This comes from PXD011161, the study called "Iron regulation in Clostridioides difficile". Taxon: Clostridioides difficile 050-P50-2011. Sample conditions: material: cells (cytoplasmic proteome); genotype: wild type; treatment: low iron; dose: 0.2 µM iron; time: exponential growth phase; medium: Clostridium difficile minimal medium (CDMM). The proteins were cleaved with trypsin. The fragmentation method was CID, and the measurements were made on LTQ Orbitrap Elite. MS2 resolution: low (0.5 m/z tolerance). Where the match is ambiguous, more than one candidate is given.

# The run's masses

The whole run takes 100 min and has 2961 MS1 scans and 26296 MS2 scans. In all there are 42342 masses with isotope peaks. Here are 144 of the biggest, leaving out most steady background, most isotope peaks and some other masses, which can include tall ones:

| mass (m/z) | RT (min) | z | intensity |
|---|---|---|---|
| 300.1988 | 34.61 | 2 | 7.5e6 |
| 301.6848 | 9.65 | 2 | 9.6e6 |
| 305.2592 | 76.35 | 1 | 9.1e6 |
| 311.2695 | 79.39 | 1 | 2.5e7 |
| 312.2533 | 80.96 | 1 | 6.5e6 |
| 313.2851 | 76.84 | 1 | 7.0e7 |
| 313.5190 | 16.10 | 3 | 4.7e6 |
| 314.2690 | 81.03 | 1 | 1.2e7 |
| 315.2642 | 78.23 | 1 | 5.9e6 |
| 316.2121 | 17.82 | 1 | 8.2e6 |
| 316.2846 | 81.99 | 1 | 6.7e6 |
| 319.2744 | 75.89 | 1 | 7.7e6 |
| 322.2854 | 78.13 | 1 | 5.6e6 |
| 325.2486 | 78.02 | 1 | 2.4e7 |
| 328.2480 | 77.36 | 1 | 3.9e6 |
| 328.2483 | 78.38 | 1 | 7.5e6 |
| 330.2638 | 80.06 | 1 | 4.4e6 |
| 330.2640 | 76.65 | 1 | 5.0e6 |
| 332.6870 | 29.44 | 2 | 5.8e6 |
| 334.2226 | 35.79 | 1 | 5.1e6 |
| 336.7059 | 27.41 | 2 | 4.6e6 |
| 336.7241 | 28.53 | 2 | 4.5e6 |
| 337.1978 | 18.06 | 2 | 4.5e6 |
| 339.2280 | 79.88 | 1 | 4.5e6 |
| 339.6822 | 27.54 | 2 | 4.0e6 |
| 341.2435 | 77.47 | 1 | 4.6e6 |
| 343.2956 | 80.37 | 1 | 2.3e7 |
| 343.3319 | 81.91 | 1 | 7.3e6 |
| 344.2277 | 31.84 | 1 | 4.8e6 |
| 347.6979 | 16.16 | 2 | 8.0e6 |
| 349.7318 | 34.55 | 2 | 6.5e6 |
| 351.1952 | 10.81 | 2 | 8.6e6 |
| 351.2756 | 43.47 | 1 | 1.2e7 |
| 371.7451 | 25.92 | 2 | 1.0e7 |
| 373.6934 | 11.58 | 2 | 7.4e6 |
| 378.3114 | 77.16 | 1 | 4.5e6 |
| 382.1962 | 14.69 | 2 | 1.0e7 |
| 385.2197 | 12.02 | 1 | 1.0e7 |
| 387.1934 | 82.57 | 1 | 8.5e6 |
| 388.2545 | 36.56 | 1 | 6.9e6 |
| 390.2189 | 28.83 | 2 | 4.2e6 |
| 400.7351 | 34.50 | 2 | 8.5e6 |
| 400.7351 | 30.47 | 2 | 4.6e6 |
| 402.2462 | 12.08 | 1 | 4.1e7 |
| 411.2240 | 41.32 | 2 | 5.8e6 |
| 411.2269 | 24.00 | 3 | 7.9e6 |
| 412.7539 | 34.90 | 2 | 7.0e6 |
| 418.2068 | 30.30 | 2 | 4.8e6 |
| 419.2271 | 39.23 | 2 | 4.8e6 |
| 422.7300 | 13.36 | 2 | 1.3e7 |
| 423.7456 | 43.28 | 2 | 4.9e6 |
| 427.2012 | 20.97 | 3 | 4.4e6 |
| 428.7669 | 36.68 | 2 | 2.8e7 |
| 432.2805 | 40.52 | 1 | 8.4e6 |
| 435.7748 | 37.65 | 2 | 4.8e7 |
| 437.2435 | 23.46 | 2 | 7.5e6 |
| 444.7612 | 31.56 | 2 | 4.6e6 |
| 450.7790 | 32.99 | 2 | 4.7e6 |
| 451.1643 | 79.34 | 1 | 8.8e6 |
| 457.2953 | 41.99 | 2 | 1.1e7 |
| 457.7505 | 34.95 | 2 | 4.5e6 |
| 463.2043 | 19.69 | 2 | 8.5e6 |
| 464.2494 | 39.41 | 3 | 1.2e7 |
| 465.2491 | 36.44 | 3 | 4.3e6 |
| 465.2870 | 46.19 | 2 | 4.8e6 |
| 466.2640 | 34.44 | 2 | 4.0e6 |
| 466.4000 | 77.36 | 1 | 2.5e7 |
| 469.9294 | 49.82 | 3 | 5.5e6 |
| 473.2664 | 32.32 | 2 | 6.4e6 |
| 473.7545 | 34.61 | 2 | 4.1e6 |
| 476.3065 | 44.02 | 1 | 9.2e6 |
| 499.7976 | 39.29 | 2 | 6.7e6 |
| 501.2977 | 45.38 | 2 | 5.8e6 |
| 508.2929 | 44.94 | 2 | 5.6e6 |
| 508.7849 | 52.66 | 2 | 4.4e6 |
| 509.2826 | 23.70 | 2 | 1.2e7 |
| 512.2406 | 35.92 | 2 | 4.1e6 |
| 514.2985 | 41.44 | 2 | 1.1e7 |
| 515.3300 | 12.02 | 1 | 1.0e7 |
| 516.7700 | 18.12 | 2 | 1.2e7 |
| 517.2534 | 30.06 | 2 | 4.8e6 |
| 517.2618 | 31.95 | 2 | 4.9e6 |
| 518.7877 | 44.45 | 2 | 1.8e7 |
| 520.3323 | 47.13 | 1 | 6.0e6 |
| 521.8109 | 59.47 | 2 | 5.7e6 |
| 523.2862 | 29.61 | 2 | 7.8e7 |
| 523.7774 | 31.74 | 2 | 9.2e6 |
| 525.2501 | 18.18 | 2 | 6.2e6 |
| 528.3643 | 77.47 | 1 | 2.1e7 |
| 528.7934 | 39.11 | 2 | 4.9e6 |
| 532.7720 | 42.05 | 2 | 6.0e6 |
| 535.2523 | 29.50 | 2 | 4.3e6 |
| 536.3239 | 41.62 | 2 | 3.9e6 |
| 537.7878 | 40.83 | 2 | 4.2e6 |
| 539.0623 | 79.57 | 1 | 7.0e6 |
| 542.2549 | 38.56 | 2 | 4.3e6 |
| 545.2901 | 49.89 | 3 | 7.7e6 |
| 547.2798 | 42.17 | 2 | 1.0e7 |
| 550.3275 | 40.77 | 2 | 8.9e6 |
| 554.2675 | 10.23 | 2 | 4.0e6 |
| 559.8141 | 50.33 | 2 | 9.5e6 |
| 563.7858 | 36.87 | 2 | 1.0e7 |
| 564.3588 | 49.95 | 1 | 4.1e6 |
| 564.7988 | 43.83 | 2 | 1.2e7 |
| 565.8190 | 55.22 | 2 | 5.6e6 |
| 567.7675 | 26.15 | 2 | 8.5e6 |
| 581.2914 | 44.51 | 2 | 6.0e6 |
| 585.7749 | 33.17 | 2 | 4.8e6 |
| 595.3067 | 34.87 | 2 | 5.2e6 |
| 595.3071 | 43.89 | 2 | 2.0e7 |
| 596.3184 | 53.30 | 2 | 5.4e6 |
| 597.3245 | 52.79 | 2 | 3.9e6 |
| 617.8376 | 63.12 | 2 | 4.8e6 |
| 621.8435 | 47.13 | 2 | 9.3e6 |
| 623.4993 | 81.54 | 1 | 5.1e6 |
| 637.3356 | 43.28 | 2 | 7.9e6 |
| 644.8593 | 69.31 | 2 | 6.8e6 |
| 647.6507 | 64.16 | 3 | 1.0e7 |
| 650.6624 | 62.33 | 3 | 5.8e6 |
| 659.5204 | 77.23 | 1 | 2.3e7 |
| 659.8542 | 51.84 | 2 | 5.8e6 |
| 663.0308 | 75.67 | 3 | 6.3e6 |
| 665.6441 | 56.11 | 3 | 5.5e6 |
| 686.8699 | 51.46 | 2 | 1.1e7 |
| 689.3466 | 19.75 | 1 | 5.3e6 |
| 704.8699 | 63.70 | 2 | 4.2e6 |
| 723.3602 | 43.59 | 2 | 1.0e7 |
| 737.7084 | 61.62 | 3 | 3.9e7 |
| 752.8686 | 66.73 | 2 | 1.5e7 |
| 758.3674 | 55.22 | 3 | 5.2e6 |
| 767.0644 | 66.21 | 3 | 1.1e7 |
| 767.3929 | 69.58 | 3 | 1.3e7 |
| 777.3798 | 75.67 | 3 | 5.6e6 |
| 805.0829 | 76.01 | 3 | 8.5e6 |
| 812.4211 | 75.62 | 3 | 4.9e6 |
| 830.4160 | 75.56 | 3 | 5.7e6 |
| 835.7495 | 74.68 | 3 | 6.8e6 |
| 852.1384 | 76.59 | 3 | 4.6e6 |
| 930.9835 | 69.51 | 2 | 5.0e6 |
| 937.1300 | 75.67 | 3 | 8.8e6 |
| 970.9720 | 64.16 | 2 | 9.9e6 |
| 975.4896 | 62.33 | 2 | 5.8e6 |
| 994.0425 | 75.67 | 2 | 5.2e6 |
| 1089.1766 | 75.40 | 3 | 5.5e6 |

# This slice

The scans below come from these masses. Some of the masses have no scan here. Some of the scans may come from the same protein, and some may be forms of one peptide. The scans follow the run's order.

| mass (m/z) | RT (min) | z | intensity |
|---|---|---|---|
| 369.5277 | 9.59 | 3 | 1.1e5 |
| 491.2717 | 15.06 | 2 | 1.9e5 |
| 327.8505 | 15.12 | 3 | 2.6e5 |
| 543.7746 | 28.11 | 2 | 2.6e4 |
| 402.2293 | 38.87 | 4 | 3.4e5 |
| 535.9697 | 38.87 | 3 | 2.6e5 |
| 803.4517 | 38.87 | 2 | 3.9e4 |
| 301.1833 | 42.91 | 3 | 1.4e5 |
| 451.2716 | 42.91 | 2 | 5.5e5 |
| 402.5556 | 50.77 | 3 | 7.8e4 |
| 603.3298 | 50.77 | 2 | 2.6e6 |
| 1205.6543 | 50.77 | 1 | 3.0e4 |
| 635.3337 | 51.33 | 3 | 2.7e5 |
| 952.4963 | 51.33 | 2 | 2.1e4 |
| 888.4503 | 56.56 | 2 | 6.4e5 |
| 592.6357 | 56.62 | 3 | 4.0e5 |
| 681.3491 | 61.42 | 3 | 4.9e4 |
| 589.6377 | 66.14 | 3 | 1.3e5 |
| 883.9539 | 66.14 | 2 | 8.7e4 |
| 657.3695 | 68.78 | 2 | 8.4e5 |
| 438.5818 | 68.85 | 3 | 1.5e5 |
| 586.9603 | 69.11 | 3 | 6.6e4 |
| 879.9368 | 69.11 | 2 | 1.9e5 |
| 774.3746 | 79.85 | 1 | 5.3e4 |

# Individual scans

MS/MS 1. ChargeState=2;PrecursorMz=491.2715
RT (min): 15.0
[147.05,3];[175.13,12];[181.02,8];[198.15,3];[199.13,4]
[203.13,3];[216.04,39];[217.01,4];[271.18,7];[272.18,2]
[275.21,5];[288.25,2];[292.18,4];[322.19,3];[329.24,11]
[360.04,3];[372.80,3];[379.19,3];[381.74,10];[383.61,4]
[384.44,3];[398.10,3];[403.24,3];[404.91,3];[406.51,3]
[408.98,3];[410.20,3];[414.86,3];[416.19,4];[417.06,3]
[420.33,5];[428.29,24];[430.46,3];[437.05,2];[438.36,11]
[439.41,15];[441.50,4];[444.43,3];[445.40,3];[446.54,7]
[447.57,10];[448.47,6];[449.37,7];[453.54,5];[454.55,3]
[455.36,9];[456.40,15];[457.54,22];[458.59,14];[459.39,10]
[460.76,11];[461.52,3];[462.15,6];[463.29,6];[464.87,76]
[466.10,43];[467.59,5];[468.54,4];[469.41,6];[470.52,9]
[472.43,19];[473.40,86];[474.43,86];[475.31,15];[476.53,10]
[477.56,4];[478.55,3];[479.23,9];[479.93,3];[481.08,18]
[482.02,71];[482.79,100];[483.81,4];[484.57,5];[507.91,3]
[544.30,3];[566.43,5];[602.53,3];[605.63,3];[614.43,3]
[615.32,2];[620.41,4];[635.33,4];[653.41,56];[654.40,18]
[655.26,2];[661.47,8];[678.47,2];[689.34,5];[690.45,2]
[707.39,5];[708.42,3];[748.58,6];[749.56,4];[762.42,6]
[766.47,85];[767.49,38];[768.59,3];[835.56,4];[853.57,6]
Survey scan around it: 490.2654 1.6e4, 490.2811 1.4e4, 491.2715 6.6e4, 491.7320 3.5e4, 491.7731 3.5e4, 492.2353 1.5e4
Rank 1: SQLSQYKK
Match probability: 99%
From: Efflux RND transporter periplasmic adaptor subunit (KRQ00_002861, A0A9P3TYS7)
Fragment matches: y1 at 147.05 | b2-18 at 198.15 | b2-17 at 199.13 | b2 at 216.04 | y2 at 275.21 | b3 at 329.24 | b4 at 416.19 | y3-18 at 420.33 | y3 at 438.36 | precursor-18^2 at 482.02 | b5 at 544.30 | y4 at 566.43 | y5 at 653.41 | y5 isotope at 654.40 | b6-18 at 689.34 | b6-18 isotope at 690.45 | b6 at 707.39 | y6 at 766.47 | y6 isotope at 767.49 | b7 at 835.56

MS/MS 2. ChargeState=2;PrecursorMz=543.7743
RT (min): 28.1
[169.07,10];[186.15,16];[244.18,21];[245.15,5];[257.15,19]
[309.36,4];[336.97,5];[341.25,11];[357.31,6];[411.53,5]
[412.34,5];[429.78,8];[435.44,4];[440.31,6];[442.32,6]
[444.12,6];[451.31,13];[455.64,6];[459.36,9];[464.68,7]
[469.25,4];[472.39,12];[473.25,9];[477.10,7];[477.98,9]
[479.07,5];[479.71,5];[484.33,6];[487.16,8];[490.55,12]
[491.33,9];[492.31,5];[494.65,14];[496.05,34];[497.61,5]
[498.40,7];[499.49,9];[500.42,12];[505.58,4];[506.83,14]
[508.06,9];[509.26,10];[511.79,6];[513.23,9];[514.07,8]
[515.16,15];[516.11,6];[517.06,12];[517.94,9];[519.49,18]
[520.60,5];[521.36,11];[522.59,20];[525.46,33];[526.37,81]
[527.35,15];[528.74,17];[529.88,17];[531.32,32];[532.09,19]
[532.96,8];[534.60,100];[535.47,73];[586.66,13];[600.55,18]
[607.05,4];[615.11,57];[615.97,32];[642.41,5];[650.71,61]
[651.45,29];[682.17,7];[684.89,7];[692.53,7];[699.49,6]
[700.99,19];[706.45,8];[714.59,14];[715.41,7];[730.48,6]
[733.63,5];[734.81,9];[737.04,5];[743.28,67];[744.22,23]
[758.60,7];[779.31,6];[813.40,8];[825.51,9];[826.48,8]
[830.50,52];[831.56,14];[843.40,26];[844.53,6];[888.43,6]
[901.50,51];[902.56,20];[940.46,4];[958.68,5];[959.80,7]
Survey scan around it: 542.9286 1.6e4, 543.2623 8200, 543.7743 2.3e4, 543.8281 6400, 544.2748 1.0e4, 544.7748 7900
Rank 1: GQASE(+14.02)QDLPK
Match probability: 90%
From: Efflux RND transporter periplasmic adaptor subunit (KRQ00_002861, A0A9P3TYS7)
Fragment matches: b2-17 at 169.07 | b2 at 186.15 | y2 at 244.18 | b3 at 257.15 | y3 at 357.31 | y8^2 at 451.31 | b5-18 at 469.25 | y4 at 472.39 | b5 at 487.16 | precursor-18^2 at 534.60 | y6 at 743.28 | y6 isotope at 744.22 | y7-17 at 813.40 | y7 at 830.50 | y7 isotope at 831.56 | b8 at 843.40 | b8 isotope at 844.53 | y8 at 901.50 | y8 isotope at 902.56 | b9 at 940.46

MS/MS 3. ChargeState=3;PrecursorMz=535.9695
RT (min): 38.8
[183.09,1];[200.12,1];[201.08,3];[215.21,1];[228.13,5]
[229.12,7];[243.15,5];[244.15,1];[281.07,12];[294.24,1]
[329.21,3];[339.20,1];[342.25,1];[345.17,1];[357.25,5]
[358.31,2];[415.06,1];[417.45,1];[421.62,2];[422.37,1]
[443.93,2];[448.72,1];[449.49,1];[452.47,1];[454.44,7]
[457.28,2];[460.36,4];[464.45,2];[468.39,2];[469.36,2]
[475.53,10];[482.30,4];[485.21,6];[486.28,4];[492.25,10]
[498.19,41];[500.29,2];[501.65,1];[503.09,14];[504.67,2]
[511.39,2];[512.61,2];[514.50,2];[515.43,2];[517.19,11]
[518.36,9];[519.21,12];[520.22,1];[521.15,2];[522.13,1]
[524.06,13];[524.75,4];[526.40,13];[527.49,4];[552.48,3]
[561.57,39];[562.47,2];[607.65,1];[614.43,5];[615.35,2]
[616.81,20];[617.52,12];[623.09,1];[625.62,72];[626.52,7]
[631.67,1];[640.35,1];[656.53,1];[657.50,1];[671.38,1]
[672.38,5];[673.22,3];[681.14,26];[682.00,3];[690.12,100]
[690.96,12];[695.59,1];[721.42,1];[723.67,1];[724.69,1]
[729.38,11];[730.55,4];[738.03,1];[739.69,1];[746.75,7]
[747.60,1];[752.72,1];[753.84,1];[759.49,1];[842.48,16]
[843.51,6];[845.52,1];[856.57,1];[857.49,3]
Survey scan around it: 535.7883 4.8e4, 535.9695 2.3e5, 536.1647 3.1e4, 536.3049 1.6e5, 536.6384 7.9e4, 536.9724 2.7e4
Rank 1: GGLEQGDIIIKHPTK
Match probability: 99%
From: Efflux RND transporter periplasmic adaptor subunit (KRQ00_002861, A0A9P3TYS7)
Fragment matches: b3 at 228.13 | b4 at 357.25 | y8^2 at 475.53 | y4 at 482.30 | b5 at 485.21 | y13^3 at 498.19 | y14^3 at 517.19 | y9-18^2 or b6-18 at 524.06 | y10^2 at 561.57 | y11-17^2 or y11-18^2 at 616.81 | y11^2 at 625.62 | y12-18^2 at 681.14 | y12^2 at 690.12

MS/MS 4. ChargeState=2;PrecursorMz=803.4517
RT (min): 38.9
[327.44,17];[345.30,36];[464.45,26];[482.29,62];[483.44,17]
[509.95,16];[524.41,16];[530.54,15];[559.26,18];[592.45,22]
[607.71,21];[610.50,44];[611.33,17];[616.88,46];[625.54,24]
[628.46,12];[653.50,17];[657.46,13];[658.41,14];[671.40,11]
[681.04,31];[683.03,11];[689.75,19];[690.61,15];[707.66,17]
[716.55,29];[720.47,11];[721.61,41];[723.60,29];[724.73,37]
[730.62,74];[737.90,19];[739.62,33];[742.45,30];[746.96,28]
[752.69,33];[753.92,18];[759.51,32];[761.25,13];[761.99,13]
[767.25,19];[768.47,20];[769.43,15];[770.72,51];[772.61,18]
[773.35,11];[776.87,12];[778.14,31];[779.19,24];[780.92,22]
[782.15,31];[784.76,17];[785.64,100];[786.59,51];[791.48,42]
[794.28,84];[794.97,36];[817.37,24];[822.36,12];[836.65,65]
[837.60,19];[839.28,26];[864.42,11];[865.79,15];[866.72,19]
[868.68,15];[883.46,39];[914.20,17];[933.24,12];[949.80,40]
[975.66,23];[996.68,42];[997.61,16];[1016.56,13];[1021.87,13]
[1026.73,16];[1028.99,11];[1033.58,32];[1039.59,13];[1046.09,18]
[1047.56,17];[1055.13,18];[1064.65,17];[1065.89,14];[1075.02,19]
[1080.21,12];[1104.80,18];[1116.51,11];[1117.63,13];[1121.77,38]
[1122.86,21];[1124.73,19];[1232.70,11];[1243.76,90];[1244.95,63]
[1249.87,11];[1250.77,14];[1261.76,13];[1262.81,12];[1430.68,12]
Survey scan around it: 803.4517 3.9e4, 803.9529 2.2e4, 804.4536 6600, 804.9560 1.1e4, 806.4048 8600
Rank 1: GGLEQGDIIIKHPTK
Match probability: 99%
From: Efflux RND transporter periplasmic adaptor subunit (KRQ00_002861, A0A9P3TYS7)
Fragment matches: y3 at 345.30 | y4 at 482.29 | y4 isotope at 483.44 | y5-18 at 592.45 | y5 at 610.50 | y5 isotope at 611.33 | y11^2 at 625.54 | b7 at 657.46 | y6 at 723.60 | b14^2 at 730.62 | precursor-18^2 at 794.28 | y7 at 836.65 | y7 isotope at 837.60 | b9 at 883.46 | y8 at 949.80 | b10 at 996.68 | b10 isotope at 997.61 | y9 at 1064.65 | y10 at 1121.77 | y10 isotope at 1122.86 | b11 at 1124.73 | b12-18 at 1243.76 | b12-18 isotope at 1244.95 | y11 at 1249.87 | b12 at 1261.76 | b12 isotope at 1262.81

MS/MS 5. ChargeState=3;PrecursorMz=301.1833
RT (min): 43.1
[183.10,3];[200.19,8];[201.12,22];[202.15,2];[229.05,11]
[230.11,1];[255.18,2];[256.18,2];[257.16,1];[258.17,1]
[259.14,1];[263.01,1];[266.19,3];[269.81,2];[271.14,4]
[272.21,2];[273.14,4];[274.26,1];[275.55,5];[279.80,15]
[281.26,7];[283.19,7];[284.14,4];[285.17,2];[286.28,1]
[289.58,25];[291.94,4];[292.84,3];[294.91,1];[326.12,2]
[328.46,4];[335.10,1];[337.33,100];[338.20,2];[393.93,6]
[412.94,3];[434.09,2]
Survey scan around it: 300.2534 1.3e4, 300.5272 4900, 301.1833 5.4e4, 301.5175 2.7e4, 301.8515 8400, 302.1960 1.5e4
Rank 1: DLDGILKK
Match probability: 99%
From: Efflux RND transporter periplasmic adaptor subunit (KRQ00_002861, A0A9P3TYS7)
Fragment matches: b4^2 or a2 at 201.12 | b2 at 229.05 | y5^2 at 279.80 | y6^2 at 337.33 | y7^2 at 393.93

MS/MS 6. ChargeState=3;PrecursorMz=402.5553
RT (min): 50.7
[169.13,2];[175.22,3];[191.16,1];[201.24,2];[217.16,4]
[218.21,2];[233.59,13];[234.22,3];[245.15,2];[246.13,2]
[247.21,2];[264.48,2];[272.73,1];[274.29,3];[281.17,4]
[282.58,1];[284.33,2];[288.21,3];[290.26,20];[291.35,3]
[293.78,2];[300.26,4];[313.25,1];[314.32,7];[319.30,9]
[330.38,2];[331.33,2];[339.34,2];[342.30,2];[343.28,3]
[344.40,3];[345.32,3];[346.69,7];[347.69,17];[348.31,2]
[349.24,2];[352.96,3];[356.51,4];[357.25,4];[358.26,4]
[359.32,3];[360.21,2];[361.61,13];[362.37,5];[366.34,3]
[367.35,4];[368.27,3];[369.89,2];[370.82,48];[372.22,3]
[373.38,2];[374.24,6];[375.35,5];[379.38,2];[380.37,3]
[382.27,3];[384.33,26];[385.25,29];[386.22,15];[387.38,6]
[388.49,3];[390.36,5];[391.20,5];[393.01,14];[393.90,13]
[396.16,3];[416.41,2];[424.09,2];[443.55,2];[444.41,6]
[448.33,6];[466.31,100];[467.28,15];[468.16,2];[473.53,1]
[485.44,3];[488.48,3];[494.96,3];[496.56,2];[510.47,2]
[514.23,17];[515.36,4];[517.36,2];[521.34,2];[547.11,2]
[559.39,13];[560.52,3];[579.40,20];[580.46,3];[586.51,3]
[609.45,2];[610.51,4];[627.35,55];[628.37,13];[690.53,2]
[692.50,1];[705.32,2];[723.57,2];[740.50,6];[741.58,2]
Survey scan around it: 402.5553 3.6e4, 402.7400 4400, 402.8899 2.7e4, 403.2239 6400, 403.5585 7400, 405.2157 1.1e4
Rank 1: VNQGDLLFTAK
Match probability: 99%
From: Efflux RND transporter periplasmic adaptor subunit (KRQ00_002861, A0A9P3TYS7)
Fragment matches: y4^2 at 233.59 | y5^2 at 290.26 | y3 at 319.30 | b3 at 342.30 | b7^2 at 370.82 | y4-18 at 448.33 | y4 at 466.31 | y4 isotope at 467.28 | b5 at 514.23 | b5 isotope at 515.36 | y5 at 579.40 | y5 isotope at 580.46 | b6 at 627.35 | b6 isotope at 628.37 | b7 at 740.50 | b7 isotope at 741.58

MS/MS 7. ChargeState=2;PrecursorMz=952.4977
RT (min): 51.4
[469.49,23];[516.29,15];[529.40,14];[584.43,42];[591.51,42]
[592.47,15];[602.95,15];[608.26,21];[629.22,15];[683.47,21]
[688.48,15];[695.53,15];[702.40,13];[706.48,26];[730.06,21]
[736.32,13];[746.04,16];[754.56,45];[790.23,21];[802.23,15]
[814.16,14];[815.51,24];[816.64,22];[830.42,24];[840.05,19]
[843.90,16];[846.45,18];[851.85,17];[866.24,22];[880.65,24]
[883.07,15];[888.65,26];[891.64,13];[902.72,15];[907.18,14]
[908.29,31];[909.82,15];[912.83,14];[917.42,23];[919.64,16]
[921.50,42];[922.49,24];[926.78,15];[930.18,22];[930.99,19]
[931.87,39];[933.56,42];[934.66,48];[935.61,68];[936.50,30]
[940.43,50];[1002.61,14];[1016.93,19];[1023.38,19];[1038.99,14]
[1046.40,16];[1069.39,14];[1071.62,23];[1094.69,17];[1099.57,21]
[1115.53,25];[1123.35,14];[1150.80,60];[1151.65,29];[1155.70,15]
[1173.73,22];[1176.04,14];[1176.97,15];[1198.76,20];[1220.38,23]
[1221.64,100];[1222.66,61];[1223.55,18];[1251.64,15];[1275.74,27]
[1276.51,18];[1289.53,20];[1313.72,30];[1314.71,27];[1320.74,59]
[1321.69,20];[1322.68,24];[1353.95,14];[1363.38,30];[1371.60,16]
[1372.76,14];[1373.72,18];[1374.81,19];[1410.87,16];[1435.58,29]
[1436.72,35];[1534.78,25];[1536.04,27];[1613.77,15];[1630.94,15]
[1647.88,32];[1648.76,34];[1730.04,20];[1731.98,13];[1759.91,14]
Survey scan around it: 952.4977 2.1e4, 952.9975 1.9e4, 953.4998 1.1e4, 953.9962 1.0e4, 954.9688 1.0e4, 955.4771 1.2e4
Rank 1: KQIVDVASQNDDFAVVR
Match probability: 99%
From: Efflux RND transporter periplasmic adaptor subunit (KRQ00_002861, A0A9P3TYS7)
Fragment matches: b4 at 469.49 | b5 at 584.43 | y5 at 591.51 | y5 isotope at 592.47 | b6 at 683.47 | y6-18 at 688.48 | y6 at 706.48 | b7 at 754.56 | y16^2 at 888.65 | y8 at 935.61 | y8 isotope at 936.50 | y10 at 1150.80 | y10 isotope at 1151.65 | b11 at 1198.76 | y11 at 1221.64 | y11 isotope at 1222.66 | b12 at 1313.72 | b12 isotope at 1314.71 | y12 at 1320.74 | y12 isotope at 1321.69 | y14 at 1534.78 | b15 at 1630.94 | y15 at 1647.88 | y15 isotope at 1648.76 | b16 at 1730.04

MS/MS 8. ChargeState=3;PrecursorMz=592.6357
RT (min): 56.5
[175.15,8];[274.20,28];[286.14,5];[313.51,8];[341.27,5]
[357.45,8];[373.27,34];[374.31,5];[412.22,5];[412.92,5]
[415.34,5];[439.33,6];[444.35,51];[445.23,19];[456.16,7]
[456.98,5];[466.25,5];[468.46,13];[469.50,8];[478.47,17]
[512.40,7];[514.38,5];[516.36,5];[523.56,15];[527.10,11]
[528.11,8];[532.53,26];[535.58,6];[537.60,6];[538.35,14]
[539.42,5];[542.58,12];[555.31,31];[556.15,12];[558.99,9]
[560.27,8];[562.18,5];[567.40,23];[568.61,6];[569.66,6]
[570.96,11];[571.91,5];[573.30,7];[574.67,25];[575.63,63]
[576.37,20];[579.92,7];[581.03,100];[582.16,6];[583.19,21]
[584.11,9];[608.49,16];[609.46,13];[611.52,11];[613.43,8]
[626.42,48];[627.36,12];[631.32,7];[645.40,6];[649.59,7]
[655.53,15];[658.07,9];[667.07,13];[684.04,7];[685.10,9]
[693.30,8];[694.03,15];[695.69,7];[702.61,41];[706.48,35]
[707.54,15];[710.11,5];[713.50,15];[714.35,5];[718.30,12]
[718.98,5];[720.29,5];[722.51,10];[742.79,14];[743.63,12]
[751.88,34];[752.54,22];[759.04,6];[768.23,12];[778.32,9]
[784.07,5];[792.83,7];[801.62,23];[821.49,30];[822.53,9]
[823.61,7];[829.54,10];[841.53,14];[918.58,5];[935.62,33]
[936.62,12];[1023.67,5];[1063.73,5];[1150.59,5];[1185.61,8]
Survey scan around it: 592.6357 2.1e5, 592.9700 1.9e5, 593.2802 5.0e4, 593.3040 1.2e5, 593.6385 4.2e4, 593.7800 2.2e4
Compared with scan 7, the neutral mass is about 128.10 Da lighter. Shared peaks include that scan's y6, y8 and y10. Shifted by that mass: scan 7's b4 to 341.27 (b3 here), b6 to 555.31 (b5 here), b7 to 626.42 (b6 here), b12 to 1185.61 (b11 here).
Rank 1: QIVDVASQNDDFAVVR
Match probability: 99%
From: Efflux RND transporter periplasmic adaptor subunit (KRQ00_002861, A0A9P3TYS7)
Fragment matches: y1 at 175.15 | y2 at 274.20 | b3 at 341.27 | y3 at 373.27 | y3 isotope at 374.31 | b4-17 at 439.33 | y4 at 444.35 | y4 isotope at 445.23 | y8^2 at 468.46 | b9^2 at 478.47 | y9^2 at 532.53 | b5-17 at 538.35 | b5-17 isotope at 539.42 | b5 at 555.31 | b5 isotope at 556.15 | y10^2 at 575.63 | b6-18 at 608.49 | y11^2 at 611.52 | b6 at 626.42 | b6 isotope at 627.36 | b12-18^2 at 658.07 | b12^2 at 667.07 | b13^2 at 702.61 | y6 at 706.48 | y6 isotope at 707.54 | b7 at 713.50 | b7 isotope at 714.35 | y13^2 at 718.30 | b14^2 at 751.88 | y14^2 at 768.23 | b15^2 at 801.62 | y7 at 821.49 | y7 isotope at 822.53 | b8 at 841.53 | y8 at 935.62 | y8 isotope at 936.62 | y10 at 1150.59 | b11 at 1185.61

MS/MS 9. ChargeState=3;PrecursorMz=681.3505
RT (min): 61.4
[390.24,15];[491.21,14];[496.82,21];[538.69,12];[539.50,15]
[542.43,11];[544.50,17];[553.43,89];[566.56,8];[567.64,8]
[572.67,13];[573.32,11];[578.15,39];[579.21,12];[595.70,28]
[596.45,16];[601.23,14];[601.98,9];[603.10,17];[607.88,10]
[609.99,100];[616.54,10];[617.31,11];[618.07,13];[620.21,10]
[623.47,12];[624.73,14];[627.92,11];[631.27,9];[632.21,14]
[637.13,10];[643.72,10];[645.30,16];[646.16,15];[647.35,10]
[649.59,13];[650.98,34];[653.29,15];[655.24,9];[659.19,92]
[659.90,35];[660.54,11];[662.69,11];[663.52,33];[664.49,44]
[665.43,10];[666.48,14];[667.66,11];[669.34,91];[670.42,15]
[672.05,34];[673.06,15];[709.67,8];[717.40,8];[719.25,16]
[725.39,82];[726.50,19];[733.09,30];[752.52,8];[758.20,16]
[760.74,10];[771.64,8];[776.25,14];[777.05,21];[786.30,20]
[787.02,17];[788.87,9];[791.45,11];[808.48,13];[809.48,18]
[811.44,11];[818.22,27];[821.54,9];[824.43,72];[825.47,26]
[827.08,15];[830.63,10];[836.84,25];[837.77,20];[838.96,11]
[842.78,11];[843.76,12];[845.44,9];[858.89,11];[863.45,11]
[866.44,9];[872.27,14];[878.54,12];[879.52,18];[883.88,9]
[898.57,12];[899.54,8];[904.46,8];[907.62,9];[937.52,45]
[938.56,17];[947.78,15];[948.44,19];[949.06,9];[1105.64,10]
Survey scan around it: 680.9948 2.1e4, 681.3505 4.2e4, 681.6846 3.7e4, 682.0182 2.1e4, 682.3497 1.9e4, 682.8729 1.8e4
Rank 1: M(+15.99)KIDQM(+15.99)VNILVFSTDQK
Match probability: 99%
From: Efflux RND transporter periplasmic adaptor subunit (KRQ00_002861, A0A9P3TYS7)
Fragment matches: y3 at 390.24 | y4 at 491.21 | b8^2 at 496.82 | b9^2 at 553.43 | y5 at 578.15 | y5 isotope at 579.21 | b10^2 at 609.99 | b11^2 at 659.19 | y6 at 725.39 | y6 isotope at 726.50 | b12^2 at 733.09 | y7 at 824.43 | y7 isotope at 825.47 | b14^2 at 827.08 | b7 at 878.54 | y8 at 937.52 | y8 isotope at 938.56 | b16^2 or y16^2 at 948.44 | b9 at 1105.64

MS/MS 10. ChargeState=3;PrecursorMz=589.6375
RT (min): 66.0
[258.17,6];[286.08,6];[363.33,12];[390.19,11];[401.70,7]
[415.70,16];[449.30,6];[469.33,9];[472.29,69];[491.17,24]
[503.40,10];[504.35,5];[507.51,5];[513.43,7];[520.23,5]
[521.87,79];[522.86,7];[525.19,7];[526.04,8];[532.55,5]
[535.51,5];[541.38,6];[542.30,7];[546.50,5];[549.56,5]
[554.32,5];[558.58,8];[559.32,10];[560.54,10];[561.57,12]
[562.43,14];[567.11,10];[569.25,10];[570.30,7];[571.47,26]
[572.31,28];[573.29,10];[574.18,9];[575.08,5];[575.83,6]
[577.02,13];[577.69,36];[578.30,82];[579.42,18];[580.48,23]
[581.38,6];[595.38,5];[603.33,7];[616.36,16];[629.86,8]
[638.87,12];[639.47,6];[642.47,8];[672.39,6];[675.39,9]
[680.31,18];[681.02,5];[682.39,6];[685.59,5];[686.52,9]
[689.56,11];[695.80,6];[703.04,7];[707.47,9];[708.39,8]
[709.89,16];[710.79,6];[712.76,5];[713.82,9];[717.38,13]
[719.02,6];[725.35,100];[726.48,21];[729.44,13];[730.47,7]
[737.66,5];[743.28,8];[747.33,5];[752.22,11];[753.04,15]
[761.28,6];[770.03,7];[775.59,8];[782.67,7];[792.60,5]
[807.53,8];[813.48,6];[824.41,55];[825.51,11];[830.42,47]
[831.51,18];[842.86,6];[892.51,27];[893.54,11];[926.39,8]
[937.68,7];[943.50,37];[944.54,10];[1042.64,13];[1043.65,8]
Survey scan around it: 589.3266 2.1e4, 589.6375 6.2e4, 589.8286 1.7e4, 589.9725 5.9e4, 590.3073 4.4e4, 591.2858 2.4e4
Compared with scan 9, this peptide measures about 275.14 Da lighter. The peaks in common include scan 9's y3, y4, y5, y6 and y7. Shifted by that mass, divided by the ion's charge: that scan's b7 to 603.33 (b5 here), b9 to 830.42 (b7 here), b9^2 to 415.70 (b7^2 here), b10^2 to 472.29 (b8^2 here), b11^2 to 521.87 (b9^2 here).
Rank 1: IDQM(+15.99)VNILVFSTDQK
Match probability: 99%
From: Efflux RND transporter periplasmic adaptor subunit (KRQ00_002861, A0A9P3TYS7)
Fragment matches: y2-17 at 258.17 | y6^2 at 363.33 | y3 at 390.19 | b7^2 at 415.70 | y8^2 at 469.33 | b8^2 at 472.29 | y4 at 491.17 | b9^2 at 521.87 | y9^2 at 526.04 | y5 at 578.30 | y5 isotope at 579.42 | b10^2 at 595.38 | b5 at 603.33 | b11^2 at 638.87 | b12^2 at 689.56 | b6 at 717.38 | y6 at 725.35 | y6 isotope at 726.48 | y13^2 at 770.03 | y7 at 824.41 | y7 isotope at 825.51 | b7 at 830.42 | b7 isotope at 831.51 | b8 at 943.50 | b8 isotope at 944.54 | b9 at 1042.64 | b9 isotope at 1043.65

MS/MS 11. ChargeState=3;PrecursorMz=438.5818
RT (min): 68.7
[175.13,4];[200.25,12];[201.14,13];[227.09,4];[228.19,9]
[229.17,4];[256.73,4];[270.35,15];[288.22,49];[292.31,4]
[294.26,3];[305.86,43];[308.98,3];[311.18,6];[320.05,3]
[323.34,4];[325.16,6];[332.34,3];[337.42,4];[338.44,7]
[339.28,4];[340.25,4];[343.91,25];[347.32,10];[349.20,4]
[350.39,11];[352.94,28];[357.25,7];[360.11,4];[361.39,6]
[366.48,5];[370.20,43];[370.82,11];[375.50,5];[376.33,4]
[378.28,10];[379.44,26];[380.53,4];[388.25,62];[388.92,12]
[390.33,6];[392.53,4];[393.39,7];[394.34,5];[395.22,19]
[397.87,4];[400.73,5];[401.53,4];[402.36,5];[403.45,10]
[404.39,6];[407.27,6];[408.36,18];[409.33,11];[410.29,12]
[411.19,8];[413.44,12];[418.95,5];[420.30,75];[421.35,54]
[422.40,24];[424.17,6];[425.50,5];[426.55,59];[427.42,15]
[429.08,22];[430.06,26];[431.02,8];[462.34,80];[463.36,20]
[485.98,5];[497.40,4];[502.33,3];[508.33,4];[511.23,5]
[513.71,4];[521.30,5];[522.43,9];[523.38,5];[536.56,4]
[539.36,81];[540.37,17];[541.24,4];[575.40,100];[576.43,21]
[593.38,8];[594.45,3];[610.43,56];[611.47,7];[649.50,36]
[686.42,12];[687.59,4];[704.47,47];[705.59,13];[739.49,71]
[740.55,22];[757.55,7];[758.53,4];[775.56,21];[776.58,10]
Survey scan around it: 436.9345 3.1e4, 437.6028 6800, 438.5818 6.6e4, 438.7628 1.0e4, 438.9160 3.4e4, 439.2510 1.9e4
Rank 1: NPTIIAEIDSLK
Match probability: 99%
From: Efflux RND transporter periplasmic adaptor subunit (KRQ00_002861, A0A9P3TYS7)
Fragment matches: y5^2 at 288.22 | b6^2 at 305.86 | y6-18^2 at 343.91 | y3 at 347.32 | y6^2 at 352.94 | b7^2 at 370.20 | y7-18^2 at 379.44 | y7^2 at 388.25 | b4-18 at 408.36 | y4 at 462.34 | y4 isotope at 463.36 | b5 at 539.36 | b5 isotope at 540.37 | y5 at 575.40 | y5 isotope at 576.43 | b6 at 610.43 | b6 isotope at 611.47 | y6 at 704.47 | y6 isotope at 705.59 | b7 at 739.49 | b7 isotope at 740.55 | y7 at 775.56 | y7 isotope at 776.58

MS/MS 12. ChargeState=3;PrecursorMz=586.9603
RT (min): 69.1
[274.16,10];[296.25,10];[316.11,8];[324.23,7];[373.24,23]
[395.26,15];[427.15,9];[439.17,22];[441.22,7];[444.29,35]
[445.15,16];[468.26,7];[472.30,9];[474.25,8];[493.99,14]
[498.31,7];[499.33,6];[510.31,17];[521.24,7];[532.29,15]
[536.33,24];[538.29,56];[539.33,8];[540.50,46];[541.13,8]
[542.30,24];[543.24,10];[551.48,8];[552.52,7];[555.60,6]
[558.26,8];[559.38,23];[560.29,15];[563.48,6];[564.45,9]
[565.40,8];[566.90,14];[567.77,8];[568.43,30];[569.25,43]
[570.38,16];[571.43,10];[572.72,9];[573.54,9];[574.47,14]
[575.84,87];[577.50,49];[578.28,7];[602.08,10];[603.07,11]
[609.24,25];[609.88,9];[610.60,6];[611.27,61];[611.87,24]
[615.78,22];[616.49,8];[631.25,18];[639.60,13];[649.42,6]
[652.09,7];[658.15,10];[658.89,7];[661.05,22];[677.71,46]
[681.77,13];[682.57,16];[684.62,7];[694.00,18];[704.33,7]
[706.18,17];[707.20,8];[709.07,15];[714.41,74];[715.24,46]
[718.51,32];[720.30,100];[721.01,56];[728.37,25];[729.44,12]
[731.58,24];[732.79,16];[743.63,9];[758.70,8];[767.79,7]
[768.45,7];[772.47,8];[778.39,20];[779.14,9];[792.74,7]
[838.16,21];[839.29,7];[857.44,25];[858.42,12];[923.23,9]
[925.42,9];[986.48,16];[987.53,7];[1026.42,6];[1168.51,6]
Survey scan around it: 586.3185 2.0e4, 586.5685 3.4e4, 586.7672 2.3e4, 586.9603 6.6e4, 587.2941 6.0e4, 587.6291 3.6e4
Against scan 8, the neutral mass is about 17.03 Da lighter. Shared peaks include scan 8's y4, y6, y8^2, y9^2, y10^2, y11^2, y13^2 and y14^2. Shifted by that mass, divided by the ion's charge: that scan's b3 to 324.23, b5 to 538.29, b6 to 609.24, b11 to 1168.51, b13^2 to 694.00.
Rank 1: (-17.03)-QIVDVASQNDDFAVVR
Match probability: 99%
From: Efflux RND transporter periplasmic adaptor subunit (KRQ00_002861, A0A9P3TYS7)
Fragment matches: y2 at 274.16 | a3 or y5^2 at 296.25 | b3 at 324.23 | y3 at 373.24 | b4 at 439.17 | y4 at 444.29 | y8^2 at 468.26 | b5-17 at 521.24 | y9^2 at 532.29 | b5 at 538.29 | b5 isotope at 539.33 | y10^2 at 575.84 | b6 at 609.24 | y11^2 at 611.27 | b12-18^2 at 649.42 | y12^2 at 661.05 | b13^2 at 694.00 | y6 at 706.18 | y6 isotope at 707.20 | y13^2 at 718.51 | b14^2 at 743.63 | y14^2 at 767.79 | b11 at 1168.51

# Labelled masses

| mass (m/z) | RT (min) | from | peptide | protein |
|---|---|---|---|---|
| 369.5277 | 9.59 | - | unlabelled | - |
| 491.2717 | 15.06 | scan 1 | SQLSQYKK | Efflux RND transporter periplasmic adaptor subunit (A0A9P3TYS7) |
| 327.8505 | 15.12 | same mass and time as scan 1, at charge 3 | SQLSQYKK | Efflux RND transporter periplasmic adaptor subunit (A0A9P3TYS7) |
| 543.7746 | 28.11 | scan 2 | GQASE(+14.02)QDLPK | Efflux RND transporter periplasmic adaptor subunit (A0A9P3TYS7) |
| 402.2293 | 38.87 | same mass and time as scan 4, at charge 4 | GGLEQGDIIIKHPTK | Efflux RND transporter periplasmic adaptor subunit (A0A9P3TYS7) |
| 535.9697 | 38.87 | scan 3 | GGLEQGDIIIKHPTK | Efflux RND transporter periplasmic adaptor subunit (A0A9P3TYS7) |
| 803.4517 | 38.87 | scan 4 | GGLEQGDIIIKHPTK | Efflux RND transporter periplasmic adaptor subunit (A0A9P3TYS7) |
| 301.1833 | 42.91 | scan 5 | DLDGILKK | Efflux RND transporter periplasmic adaptor subunit (A0A9P3TYS7) |
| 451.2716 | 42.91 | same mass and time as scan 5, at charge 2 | DLDGILKK | Efflux RND transporter periplasmic adaptor subunit (A0A9P3TYS7) |
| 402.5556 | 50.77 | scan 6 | VNQGDLLFTAK | Efflux RND transporter periplasmic adaptor subunit (A0A9P3TYS7) |
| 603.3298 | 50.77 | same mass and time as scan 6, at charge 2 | VNQGDLLFTAK | Efflux RND transporter periplasmic adaptor subunit (A0A9P3TYS7) |
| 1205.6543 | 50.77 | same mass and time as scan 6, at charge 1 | VNQGDLLFTAK | Efflux RND transporter periplasmic adaptor subunit (A0A9P3TYS7) |
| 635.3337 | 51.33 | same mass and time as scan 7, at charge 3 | KQIVDVASQNDDFAVVR | Efflux RND transporter periplasmic adaptor subunit (A0A9P3TYS7) |
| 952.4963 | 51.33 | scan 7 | KQIVDVASQNDDFAVVR | Efflux RND transporter periplasmic adaptor subunit (A0A9P3TYS7) |
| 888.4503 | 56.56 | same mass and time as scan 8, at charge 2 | QIVDVASQNDDFAVVR | Efflux RND transporter periplasmic adaptor subunit (A0A9P3TYS7) |
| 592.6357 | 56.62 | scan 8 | QIVDVASQNDDFAVVR | Efflux RND transporter periplasmic adaptor subunit (A0A9P3TYS7) |
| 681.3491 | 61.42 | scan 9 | M(+15.99)KIDQM(+15.99)VNILVFSTDQK | Efflux RND transporter periplasmic adaptor subunit (A0A9P3TYS7) |
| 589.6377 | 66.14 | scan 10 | IDQM(+15.99)VNILVFSTDQK | Efflux RND transporter periplasmic adaptor subunit (A0A9P3TYS7) |
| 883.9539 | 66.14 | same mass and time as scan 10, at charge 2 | IDQM(+15.99)VNILVFSTDQK | Efflux RND transporter periplasmic adaptor subunit (A0A9P3TYS7) |
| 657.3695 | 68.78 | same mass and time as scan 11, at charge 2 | NPTIIAEIDSLK | Efflux RND transporter periplasmic adaptor subunit (A0A9P3TYS7) |
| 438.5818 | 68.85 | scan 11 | NPTIIAEIDSLK | Efflux RND transporter periplasmic adaptor subunit (A0A9P3TYS7) |
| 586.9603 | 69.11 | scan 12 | (-17.03)-QIVDVASQNDDFAVVR | Efflux RND transporter periplasmic adaptor subunit (A0A9P3TYS7) |
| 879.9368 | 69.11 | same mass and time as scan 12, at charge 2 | (-17.03)-QIVDVASQNDDFAVVR | Efflux RND transporter periplasmic adaptor subunit (A0A9P3TYS7) |
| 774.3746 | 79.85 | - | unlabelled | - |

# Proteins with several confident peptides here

- Scans 1, 2, 3, 4, 5, 6, 7, 8, 9, 10, 11 and 12: 10 peptides of Efflux RND transporter periplasmic adaptor subunit (KRQ00_002861, A0A9P3TYS7). These scans cover residues 127-157, 232-258 and 335-373 of its 409 residues.